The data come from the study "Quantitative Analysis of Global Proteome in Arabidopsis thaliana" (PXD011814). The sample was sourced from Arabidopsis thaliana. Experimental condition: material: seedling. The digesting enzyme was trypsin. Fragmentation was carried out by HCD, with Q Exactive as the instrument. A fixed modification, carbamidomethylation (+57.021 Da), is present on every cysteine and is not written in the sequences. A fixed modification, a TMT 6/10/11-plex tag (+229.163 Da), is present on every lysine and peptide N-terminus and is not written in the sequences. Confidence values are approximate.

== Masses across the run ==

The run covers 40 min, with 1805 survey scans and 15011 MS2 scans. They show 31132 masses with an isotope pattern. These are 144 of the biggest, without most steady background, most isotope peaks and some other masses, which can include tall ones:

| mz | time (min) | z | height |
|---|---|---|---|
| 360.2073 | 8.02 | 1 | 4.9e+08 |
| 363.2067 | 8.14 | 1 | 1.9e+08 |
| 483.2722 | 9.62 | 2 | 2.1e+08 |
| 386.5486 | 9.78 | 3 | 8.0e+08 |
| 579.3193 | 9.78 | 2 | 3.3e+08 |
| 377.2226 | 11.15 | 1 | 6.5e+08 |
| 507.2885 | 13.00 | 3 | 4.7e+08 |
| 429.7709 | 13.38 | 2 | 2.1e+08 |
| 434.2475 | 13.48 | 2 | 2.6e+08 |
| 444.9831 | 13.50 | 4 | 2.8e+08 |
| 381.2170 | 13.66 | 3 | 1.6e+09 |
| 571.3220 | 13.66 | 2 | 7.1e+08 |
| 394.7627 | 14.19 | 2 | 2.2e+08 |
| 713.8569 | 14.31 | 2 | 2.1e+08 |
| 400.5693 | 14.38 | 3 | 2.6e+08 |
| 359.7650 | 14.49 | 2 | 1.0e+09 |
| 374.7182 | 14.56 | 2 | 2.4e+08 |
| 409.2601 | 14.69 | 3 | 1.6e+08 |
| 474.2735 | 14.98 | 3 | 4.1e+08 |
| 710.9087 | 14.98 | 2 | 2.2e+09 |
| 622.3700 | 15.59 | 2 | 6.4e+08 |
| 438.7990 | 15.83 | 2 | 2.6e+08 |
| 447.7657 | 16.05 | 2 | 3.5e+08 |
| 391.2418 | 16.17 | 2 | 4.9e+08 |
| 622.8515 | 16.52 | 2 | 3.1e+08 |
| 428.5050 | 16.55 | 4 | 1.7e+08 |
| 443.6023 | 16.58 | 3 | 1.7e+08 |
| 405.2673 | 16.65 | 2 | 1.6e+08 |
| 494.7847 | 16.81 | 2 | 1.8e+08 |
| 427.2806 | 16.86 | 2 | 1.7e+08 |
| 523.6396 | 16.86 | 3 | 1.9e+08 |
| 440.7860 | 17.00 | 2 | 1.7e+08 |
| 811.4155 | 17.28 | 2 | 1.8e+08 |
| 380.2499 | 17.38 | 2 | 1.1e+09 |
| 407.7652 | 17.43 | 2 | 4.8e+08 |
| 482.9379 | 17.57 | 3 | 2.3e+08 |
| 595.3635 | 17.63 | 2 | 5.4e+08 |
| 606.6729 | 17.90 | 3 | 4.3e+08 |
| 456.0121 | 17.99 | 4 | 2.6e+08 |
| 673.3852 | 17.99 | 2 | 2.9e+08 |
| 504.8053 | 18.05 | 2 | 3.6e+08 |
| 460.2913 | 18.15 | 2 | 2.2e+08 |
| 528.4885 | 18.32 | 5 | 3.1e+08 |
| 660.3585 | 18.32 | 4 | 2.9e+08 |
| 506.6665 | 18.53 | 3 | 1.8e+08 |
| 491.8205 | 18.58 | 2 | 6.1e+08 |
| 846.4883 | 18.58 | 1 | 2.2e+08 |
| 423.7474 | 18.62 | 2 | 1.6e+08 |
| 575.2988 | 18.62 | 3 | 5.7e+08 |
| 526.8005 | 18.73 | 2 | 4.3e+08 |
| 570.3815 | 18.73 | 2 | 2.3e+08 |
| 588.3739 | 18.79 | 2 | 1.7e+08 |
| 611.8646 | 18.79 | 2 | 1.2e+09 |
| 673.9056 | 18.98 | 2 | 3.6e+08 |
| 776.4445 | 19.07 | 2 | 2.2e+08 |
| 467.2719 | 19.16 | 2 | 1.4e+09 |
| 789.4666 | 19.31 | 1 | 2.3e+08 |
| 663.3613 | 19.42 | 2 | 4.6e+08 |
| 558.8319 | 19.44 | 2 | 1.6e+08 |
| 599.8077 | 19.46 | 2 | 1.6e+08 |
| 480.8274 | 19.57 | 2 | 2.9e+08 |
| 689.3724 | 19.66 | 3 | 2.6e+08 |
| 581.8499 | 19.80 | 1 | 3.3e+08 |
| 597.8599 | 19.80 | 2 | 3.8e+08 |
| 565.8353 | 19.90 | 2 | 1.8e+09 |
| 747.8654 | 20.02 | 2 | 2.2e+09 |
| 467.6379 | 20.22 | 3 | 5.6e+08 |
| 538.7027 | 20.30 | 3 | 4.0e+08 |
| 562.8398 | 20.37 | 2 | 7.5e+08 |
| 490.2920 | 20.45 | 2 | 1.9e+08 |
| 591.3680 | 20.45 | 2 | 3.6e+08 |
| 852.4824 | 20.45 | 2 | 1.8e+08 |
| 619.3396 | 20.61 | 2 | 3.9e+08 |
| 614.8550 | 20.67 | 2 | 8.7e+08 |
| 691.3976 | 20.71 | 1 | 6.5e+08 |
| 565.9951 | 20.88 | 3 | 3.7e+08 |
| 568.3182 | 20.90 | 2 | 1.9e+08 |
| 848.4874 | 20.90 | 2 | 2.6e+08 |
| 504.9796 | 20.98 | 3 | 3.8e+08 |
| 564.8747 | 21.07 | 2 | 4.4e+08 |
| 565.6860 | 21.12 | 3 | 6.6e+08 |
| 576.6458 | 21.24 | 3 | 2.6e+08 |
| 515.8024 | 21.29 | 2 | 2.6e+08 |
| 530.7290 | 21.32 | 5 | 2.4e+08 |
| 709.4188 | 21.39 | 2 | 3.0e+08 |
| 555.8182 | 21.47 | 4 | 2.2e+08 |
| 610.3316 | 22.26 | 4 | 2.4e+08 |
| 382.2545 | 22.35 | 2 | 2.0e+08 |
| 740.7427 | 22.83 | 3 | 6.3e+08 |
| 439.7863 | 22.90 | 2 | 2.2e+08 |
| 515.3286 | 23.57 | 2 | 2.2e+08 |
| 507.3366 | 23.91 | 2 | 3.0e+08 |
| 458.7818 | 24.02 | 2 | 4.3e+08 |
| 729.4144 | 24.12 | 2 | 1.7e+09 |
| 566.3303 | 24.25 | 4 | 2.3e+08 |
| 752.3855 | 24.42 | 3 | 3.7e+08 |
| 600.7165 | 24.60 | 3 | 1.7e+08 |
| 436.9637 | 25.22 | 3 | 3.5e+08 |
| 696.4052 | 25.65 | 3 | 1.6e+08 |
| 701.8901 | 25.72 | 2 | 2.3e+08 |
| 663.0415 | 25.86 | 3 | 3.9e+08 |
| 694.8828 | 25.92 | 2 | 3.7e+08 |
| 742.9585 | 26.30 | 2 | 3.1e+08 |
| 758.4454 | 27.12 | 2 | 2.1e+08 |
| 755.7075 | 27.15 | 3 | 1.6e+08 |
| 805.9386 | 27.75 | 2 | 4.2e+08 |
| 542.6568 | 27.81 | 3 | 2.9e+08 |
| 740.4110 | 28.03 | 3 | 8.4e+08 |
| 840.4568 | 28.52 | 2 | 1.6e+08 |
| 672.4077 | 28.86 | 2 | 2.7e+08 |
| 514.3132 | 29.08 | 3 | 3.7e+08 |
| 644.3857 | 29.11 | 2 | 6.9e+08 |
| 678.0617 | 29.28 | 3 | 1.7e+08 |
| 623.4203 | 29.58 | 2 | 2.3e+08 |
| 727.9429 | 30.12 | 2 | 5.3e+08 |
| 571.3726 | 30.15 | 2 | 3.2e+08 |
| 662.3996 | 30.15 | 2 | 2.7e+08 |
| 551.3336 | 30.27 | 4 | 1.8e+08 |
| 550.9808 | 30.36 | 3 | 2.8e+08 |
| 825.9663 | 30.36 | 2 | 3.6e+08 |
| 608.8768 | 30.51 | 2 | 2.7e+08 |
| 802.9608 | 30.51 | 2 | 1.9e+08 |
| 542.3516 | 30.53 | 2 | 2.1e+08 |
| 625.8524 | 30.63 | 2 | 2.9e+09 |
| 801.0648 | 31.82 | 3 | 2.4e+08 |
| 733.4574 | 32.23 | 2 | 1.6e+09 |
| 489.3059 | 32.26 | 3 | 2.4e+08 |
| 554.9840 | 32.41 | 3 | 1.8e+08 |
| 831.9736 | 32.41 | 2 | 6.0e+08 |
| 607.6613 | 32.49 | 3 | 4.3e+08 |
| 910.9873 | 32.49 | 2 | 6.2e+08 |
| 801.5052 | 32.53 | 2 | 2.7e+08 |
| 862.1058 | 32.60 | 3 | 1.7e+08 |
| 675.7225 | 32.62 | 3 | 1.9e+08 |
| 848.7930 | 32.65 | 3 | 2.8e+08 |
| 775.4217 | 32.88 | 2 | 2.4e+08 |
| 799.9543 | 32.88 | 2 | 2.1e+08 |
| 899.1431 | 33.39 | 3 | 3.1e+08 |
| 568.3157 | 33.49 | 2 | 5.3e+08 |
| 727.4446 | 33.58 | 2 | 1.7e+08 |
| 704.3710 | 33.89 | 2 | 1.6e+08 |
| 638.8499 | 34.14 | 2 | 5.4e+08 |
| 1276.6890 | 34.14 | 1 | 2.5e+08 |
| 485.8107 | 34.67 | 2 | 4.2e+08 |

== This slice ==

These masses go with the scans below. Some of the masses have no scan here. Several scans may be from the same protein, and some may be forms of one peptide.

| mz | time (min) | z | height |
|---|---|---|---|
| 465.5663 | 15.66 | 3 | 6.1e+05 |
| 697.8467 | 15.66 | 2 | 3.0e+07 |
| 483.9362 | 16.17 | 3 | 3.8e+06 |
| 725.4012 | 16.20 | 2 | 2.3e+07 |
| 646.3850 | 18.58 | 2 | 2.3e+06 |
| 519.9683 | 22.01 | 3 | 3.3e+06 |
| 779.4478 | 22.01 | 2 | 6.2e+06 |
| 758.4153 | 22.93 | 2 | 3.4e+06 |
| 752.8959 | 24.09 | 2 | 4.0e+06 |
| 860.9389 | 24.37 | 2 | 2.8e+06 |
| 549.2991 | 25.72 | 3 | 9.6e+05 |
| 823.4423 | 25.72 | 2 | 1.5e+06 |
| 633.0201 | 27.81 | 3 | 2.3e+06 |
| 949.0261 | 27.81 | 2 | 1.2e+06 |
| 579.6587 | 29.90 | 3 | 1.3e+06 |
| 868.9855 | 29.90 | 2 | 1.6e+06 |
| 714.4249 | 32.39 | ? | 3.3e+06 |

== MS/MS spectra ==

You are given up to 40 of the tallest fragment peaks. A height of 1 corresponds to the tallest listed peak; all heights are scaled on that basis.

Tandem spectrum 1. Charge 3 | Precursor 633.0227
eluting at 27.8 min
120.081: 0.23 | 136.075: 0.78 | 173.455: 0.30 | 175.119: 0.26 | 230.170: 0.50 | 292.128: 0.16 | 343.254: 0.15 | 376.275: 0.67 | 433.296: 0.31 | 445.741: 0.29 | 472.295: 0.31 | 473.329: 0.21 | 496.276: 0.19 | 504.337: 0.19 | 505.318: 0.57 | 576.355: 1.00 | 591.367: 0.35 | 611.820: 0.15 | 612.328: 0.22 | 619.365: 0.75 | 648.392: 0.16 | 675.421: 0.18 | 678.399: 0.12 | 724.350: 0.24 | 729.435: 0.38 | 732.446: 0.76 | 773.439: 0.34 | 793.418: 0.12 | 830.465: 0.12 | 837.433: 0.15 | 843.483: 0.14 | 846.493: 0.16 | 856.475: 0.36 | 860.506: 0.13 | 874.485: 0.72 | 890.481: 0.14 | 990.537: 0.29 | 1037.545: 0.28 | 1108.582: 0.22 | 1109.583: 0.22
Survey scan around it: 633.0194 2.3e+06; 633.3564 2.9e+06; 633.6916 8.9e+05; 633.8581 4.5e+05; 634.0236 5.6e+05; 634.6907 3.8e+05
Fragment ions: [(376.275, "y1"), (505.318, "y2"), (576.355, "y3"), (675.421, "y4"), (732.446, "y5"), (860.506, "y6"), (343.254, "b1"), (472.295, "b2"), (619.365, "b3"), (773.439, "b5"), (874.485, "b6"), (1037.545, "b7"), (843.483, "y6-NH3"), (856.475, "b6-H2O"), (591.367, "a3"), (846.493, "a6"), (292.128, "internal YQ"), (120.081, "imm(F)"), (136.075, "imm(Y)"), (230.170, "intact tag")]
Suggested sequence: IEFPGTYQGVAEK (confidence 99%)
From: Isoamylase 1, chloroplastic (ISA1, O04196)

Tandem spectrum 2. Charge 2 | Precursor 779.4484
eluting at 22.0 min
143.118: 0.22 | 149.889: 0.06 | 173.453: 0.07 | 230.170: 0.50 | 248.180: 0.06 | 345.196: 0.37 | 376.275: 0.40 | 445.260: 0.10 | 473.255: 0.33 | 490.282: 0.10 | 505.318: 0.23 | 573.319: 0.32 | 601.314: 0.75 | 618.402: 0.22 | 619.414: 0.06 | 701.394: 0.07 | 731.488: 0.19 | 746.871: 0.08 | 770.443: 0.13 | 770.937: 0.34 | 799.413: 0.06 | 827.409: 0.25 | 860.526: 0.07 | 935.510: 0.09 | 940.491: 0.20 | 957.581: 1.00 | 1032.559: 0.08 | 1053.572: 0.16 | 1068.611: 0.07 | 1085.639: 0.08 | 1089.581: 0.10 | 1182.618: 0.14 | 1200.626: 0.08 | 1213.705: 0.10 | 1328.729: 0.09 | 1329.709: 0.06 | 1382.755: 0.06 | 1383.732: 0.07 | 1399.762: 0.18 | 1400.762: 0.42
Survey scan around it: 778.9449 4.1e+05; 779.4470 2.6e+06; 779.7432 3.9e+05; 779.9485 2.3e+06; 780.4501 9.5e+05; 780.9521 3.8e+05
Fragment ions: [(376.275, "y1"), (505.318, "y2"), (618.402, "y3"), (731.488, "y4"), (860.526, "y5"), (957.581, "y6"), (1085.639, "y7"), (1213.705, "y8"), (345.196, "b1"), (473.255, "b2"), (601.314, "b3"), (827.409, "b5"), (940.491, "b6"), (1053.572, "b7"), (1182.618, "b8"), (1068.611, "y7-NH3"), (445.260, "a2"), (573.319, "a3"), (799.413, "a5"), (770.443, "p-H2O^2"), (770.937, "p-NH3^2"), (230.170, "intact tag")]
Suggested sequence: DQQPELLEK (confidence 99%)
From: Signal recognition particle subunit SRP54 3 (SRP-54C, P49967)

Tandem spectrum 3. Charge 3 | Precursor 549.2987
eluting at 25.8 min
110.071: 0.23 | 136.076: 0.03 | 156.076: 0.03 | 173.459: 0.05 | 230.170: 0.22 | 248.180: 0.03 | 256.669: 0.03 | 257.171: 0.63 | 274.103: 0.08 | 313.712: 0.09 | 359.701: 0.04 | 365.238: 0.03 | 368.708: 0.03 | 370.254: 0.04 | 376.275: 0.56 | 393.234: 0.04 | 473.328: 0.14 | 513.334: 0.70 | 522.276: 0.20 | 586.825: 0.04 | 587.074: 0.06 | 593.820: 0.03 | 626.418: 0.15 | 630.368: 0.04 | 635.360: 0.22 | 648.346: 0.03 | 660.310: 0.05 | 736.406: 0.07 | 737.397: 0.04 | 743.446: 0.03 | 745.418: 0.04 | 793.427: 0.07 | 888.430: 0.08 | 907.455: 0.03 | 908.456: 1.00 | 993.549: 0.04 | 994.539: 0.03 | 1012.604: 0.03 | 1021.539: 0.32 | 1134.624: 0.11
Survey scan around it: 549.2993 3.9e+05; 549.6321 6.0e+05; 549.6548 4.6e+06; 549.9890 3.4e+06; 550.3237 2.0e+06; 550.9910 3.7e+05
Fragment ions: [(376.275, "y1"), (473.328, "y2"), (660.310, "b3"), (888.430, "b5"), (230.170, "intact tag")]
Suggested sequence: WEDVEVGEPK (confidence 90%)
From: Probable quinone oxidoreductase (At5g61510, A0A5S9YGR8)

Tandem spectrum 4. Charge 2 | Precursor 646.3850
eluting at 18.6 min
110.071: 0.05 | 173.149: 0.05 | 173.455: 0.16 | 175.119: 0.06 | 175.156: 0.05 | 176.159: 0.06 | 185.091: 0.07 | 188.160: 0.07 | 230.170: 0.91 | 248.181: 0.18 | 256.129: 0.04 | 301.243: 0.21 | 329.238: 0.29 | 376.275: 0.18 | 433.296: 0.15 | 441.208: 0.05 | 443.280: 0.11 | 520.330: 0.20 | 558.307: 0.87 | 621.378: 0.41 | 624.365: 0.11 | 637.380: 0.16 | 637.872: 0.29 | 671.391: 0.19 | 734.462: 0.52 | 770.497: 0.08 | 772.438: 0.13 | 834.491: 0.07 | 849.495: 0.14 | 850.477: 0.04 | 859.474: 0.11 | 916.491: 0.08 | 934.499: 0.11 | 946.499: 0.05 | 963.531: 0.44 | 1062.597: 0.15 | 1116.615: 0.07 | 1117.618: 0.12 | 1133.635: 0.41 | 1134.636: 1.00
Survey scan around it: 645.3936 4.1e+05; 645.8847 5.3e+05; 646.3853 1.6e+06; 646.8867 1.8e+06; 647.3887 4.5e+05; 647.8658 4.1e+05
Fragment ions: [(376.275, "y1"), (433.296, "y2"), (520.330, "y3"), (621.378, "y4"), (734.462, "y5"), (849.495, "y6"), (963.531, "y7"), (329.238, "b1"), (443.280, "b2"), (558.307, "b3"), (671.391, "b4"), (772.438, "b5"), (859.474, "b6"), (916.491, "b7"), (946.499, "y7-NH3"), (301.243, "a1"), (637.380, "p-H2O^2"), (637.872, "p-NH3^2"), (230.170, "intact tag")]
Suggested sequence: VNDITSGK (confidence 99%)
From: Probable quinone oxidoreductase (At5g61510, A0A5S9YGR8)

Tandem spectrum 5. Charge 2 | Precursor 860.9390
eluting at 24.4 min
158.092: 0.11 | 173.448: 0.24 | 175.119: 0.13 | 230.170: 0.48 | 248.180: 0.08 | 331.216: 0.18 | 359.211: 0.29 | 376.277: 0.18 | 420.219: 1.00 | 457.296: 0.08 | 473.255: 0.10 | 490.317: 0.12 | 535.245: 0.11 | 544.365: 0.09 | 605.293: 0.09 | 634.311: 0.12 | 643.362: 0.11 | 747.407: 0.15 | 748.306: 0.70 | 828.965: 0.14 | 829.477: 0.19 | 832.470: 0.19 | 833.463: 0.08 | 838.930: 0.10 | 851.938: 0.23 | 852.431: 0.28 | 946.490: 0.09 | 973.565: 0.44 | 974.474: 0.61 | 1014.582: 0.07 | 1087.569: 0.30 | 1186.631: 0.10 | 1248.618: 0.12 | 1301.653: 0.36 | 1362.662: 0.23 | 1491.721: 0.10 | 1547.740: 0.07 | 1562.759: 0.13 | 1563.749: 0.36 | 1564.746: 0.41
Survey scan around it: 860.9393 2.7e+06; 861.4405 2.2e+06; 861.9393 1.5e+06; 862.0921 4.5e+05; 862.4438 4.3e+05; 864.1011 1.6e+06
Fragment ions: [(175.119, "y1"), (420.219, "y4"), (535.245, "y5"), (634.311, "y6"), (747.407, "y7"), (973.565, "y9"), (1248.618, "y11"), (1362.662, "y12"), (359.211, "b1"), (473.255, "b2"), (748.306, "b4"), (974.474, "b6"), (1087.569, "b7"), (1186.631, "b8"), (1301.653, "b9"), (158.092, "y1-NH3"), (331.216, "a1"), (605.293, "a3"), (851.938, "p-H2O^2"), (852.431, "p-NH3^2"), (230.170, "intact tag")]
Suggested sequence: ENCDLIIVDTSGR (confidence 99%)
From: Signal recognition particle subunit SRP54 3 (SRP-54C, P49967) (or a close relative)

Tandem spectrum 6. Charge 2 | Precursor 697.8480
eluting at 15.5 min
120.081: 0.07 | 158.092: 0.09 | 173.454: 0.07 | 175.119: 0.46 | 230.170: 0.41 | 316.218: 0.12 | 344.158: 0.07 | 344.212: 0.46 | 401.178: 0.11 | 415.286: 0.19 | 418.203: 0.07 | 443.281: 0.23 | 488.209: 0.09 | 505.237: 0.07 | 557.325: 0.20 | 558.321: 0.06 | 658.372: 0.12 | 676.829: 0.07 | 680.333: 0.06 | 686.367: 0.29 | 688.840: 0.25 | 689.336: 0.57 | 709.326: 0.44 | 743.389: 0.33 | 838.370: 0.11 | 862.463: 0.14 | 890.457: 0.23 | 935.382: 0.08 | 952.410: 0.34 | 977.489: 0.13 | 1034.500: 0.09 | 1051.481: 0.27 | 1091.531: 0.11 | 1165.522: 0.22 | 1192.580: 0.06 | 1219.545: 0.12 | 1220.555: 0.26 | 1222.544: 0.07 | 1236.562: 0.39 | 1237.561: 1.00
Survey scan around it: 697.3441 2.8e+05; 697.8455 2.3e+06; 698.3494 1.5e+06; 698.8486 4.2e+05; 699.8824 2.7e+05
Fragment ions: [(175.119, "y1"), (418.203, "y4"), (505.237, "y5"), (709.326, "y7"), (838.370, "y8"), (952.410, "y9"), (1051.481, "y10"), (344.212, "b1"), (443.281, "b2"), (557.325, "b3"), (686.367, "b4"), (743.389, "b5"), (890.457, "b6"), (977.489, "b7"), (1091.531, "b9"), (158.092, "y1-NH3"), (344.158, "y3-NH3"), (401.178, "y4-NH3"), (488.209, "y5-NH3"), (935.382, "y9-NH3"), (316.218, "a1"), (415.286, "a2"), (658.372, "a4"), (862.463, "a6"), (688.840, "p-H2O^2"), (689.336, "p-NH3^2"), (120.081, "imm(F)"), (230.170, "intact tag")]
Suggested sequence: NVNEGFSGGER (confidence 99%)
From: ABC transporter I family member 6, chloroplastic (ABCI6, Q9CAF5)

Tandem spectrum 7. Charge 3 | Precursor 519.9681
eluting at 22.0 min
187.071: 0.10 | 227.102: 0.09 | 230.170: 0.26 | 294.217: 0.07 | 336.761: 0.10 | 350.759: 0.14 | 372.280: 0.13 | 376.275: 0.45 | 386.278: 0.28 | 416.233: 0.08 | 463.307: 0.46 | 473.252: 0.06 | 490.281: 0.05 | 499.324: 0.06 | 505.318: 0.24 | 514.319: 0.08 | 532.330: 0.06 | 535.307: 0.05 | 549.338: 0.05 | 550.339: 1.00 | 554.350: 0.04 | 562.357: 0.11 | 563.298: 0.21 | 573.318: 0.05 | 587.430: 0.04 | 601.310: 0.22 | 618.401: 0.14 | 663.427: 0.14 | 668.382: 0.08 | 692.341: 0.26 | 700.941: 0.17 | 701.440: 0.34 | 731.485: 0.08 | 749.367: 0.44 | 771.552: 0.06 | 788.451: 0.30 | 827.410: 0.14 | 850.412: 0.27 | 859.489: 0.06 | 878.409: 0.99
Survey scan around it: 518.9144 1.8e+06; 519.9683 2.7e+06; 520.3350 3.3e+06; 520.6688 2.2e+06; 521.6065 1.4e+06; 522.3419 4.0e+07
Same neutral mass as scan 2, at another charge and at about the same time. Shared peaks include that scan's b2, b3, b5, y1, y2, y3 and y4.
Fragment ions: [(376.275, "y1"), (505.318, "y2"), (618.401, "y3"), (731.485, "y4"), (473.252, "b2"), (601.310, "b3"), (827.410, "b5"), (573.318, "a3"), (230.170, "intact tag")]
Suggested sequence: DQQPELLEK (confidence 99%)
From: Signal recognition particle subunit SRP54 3 (SRP-54C, P49967)

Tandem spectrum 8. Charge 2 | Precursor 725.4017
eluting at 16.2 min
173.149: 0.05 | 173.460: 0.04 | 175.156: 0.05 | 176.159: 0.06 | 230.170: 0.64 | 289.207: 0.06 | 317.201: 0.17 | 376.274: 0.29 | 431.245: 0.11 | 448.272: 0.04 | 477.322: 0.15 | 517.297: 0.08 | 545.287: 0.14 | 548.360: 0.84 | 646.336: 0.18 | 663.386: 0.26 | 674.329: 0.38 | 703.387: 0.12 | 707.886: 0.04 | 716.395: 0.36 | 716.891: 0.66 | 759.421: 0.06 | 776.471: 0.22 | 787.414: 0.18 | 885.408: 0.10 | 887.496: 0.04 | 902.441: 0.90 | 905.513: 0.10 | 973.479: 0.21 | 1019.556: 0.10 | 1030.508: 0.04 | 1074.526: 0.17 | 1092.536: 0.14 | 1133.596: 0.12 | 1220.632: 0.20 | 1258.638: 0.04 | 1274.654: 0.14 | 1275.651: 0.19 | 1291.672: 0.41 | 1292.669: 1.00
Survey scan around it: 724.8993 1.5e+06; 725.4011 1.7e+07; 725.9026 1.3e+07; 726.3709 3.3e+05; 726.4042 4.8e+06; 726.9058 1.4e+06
Fragment ions: [(376.274, "y1"), (477.322, "y2"), (548.360, "y3"), (663.386, "y4"), (776.471, "y5"), (905.513, "y6"), (1019.556, "y7"), (1133.596, "y8"), (317.201, "b1"), (431.245, "b2"), (545.287, "b3"), (674.329, "b4"), (787.414, "b5"), (902.441, "b6"), (973.479, "b7"), (1074.526, "b8"), (887.496, "y6-H2O"), (885.408, "b6-NH3"), (289.207, "a1"), (517.297, "a3"), (646.336, "a4"), (759.421, "a5"), (716.395, "p-H2O^2"), (716.891, "p-NH3^2"), (230.170, "intact tag")]
Suggested sequence: SNNELDATK (confidence 99%)
From: Bifunctional dTDP-4-dehydrorhamnose 3,5-epimerase/dTDP-4-dehydrorhamnose reductase (NRS/ER, Q9LQ04)

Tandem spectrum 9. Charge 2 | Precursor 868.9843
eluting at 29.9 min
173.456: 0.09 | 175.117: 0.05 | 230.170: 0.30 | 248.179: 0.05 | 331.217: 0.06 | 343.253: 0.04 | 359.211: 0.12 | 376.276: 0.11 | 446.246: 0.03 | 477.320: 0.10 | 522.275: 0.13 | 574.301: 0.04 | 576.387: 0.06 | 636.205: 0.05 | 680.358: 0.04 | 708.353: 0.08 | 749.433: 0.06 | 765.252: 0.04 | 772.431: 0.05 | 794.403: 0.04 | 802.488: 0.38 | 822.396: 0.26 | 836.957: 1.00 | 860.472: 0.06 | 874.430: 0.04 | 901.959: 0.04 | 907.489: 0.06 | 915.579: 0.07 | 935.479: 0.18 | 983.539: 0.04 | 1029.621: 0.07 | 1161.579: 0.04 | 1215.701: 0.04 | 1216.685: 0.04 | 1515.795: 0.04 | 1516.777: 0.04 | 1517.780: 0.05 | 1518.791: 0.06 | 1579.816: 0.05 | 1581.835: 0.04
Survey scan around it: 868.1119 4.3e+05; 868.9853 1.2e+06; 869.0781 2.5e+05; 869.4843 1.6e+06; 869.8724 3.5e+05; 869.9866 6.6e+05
Fragment ions: [(376.276, "y1"), (477.320, "y2"), (576.387, "y3"), (802.488, "y5"), (915.579, "y6"), (1029.621, "y7"), (1215.701, "y8"), (359.211, "b1"), (522.275, "b2"), (708.353, "b3"), (822.396, "b4"), (935.479, "b5"), (1161.579, "b7"), (331.217, "a1"), (680.358, "a3"), (794.403, "a4"), (907.489, "a5"), (860.472, "p-NH3^2"), (230.170, "intact tag")]
Suggested sequence: EYWNLPEVTK (confidence 99%)
From: Malonate--CoA ligase (AAE13, Q8H151)

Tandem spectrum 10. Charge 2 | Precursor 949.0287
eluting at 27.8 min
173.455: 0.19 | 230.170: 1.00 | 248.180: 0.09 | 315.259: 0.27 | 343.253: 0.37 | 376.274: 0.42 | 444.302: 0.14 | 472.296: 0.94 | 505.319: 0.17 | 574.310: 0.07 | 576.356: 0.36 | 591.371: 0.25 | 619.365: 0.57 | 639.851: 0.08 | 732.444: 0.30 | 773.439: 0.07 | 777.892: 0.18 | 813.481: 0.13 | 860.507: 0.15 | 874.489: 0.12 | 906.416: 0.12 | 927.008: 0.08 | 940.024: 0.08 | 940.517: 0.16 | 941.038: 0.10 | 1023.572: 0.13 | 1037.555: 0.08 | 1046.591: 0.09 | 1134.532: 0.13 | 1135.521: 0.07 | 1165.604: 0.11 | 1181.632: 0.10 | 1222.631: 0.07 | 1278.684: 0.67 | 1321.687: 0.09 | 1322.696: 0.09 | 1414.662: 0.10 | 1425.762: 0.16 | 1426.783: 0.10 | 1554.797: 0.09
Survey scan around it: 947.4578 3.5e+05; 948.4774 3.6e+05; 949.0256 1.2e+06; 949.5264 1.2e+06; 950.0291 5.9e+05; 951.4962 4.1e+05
The same neutral mass as scan 1, in a different charge state and at about the same time. Recurring here: that scan's b5, b6, b7, y1, y2, y3, y5 and y6.
Fragment ions: [(376.274, "y1"), (505.319, "y2"), (576.356, "y3"), (732.444, "y5"), (860.507, "y6"), (1023.572, "y7"), (1181.632, "y9"), (1278.684, "y10"), (639.851, "y10^2"), (1425.762, "y11"), (1554.797, "y12"), (777.892, "y12^2"), (343.253, "b1"), (472.296, "b2"), (619.365, "b3"), (773.439, "b5"), (874.489, "b6"), (1037.555, "b7"), (1165.604, "b8"), (1222.631, "b9"), (1321.687, "b10"), (315.259, "a1"), (444.302, "a2"), (591.371, "a3"), (940.024, "p-H2O^2"), (940.517, "p-NH3^2"), (230.170, "intact tag"), (1322.696, "b10+i")]
Suggested sequence: IEFPGTYQGVAEK (confidence 99%)
From: Isoamylase 1, chloroplastic (ISA1, O04196)

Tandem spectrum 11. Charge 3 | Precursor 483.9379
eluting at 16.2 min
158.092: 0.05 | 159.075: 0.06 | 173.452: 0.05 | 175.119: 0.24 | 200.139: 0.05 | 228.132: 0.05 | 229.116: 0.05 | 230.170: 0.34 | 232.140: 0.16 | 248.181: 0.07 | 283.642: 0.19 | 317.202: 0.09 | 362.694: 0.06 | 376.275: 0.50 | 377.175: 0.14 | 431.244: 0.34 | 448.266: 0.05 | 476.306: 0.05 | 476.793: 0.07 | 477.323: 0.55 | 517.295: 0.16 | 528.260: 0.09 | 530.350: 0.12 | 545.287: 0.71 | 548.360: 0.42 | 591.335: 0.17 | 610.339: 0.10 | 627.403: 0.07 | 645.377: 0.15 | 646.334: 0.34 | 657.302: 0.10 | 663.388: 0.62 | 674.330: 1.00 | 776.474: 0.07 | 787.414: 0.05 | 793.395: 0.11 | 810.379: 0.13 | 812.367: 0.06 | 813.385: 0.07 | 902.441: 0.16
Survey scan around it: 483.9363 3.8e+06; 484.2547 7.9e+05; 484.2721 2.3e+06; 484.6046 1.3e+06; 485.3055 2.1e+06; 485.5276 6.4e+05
The same neutral mass as scan 8, at another charge and at about the same time. Shared peaks include scan 8's b4, b5, b6, y1, y2, y3, y4 and y5.
Fragment ions: [(376.275, "y1"), (477.323, "y2"), (548.360, "y3"), (663.388, "y4"), (776.474, "y5"), (317.202, "b1"), (431.244, "b2"), (545.287, "b3"), (674.330, "b4"), (787.414, "b5"), (902.441, "b6"), (530.350, "y3-H2O"), (645.377, "y4-H2O"), (528.260, "b3-NH3"), (657.302, "b4-NH3"), (517.295, "a3"), (646.334, "a4"), (229.116, "internal LD"), (230.170, "intact tag")]
Suggested sequence: SNNELDATK (confidence 99%)
From: Bifunctional dTDP-4-dehydrorhamnose 3,5-epimerase/dTDP-4-dehydrorhamnose reductase (NRS/ER, Q9LQ04)

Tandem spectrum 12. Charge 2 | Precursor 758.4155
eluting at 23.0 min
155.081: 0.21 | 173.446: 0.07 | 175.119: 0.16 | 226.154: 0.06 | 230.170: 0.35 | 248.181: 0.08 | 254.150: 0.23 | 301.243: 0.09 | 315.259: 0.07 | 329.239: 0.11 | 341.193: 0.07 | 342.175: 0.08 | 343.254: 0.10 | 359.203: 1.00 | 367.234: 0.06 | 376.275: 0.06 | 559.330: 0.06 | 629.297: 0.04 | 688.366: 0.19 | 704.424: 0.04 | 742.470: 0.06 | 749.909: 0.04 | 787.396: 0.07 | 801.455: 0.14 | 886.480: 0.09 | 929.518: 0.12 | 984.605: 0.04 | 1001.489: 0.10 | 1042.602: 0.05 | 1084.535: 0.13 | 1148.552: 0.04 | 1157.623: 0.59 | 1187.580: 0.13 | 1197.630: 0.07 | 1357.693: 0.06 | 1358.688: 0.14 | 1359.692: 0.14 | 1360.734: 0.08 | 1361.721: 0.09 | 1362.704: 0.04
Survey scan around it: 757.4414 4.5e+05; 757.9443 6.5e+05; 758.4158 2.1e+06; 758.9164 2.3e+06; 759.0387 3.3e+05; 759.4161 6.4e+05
Fragment ions: [(175.119, "y1"), (359.203, "y3"), (1187.580, "y10"), (329.239, "b1"), (559.330, "b3"), (688.366, "b4"), (801.455, "b5"), (929.518, "b6"), (1042.602, "b7"), (1157.623, "b8"), (341.193, "y3-H2O"), (342.175, "y3-NH3"), (301.243, "a1"), (749.909, "p-NH3^2"), (230.170, "intact tag")]
Suggested sequence: VTEEIQLDPSR (confidence 99%)
From: Isoamylase 1, chloroplastic (ISA1, O04196)

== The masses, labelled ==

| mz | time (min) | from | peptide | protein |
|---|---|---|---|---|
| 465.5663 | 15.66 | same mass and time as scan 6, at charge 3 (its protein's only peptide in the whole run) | NVNEGFSGGER | ABCI6 (rests on one peptide) |
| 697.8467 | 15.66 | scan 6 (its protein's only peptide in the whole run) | NVNEGFSGGER | ABCI6 (rests on one peptide) |
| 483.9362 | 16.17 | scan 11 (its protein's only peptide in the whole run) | SNNELDATK | NRS/ER (rests on one peptide) |
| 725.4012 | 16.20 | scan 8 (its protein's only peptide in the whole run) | SNNELDATK | NRS/ER (rests on one peptide) |
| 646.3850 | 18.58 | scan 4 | VNDITSGK | Probable quinone oxidoreductase (A0A5S9YGR8) |
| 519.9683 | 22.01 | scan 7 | DQQPELLEK | SRP-54C |
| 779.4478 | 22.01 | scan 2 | DQQPELLEK | SRP-54C |
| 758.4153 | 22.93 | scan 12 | VTEEIQLDPSR | ISA1 |
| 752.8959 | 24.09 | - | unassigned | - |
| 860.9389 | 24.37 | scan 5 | ENCDLIIVDTSGR | SRP-54C (or a close relative) |
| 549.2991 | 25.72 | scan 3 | WEDVEVGEPK | Probable quinone oxidoreductase (A0A5S9YGR8) |
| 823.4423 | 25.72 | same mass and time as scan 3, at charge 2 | WEDVEVGEPK | Probable quinone oxidoreductase (A0A5S9YGR8) |
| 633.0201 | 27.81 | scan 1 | IEFPGTYQGVAEK | ISA1 |
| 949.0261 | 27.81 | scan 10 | IEFPGTYQGVAEK | ISA1 |
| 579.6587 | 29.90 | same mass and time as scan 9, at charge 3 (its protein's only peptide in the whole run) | EYWNLPEVTK | AAE13 (rests on one peptide) |
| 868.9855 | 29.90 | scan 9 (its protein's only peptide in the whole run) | EYWNLPEVTK | AAE13 (rests on one peptide) |
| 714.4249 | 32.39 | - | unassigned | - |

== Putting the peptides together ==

- Scans 1, 10 and 12: 2 peptides of Isoamylase 1, chloroplastic (ISA1, O04196). These scans cover residues 113-123 and 236-248 of its 783 residues.
- Scans 2, 5 and 7: 2 peptides of Signal recognition particle subunit SRP54 3 (SRP-54C, P49967). These scans cover residues 182-194 and 314-322 of its 495 residues. 1 of the peptides could also come from a close relative.
- Scans 3 and 4: 2 peptides of Probable quinone oxidoreductase (At5g61510, A0A5S9YGR8). These scans cover residues 100-109 and 283-290 of its 406 residues.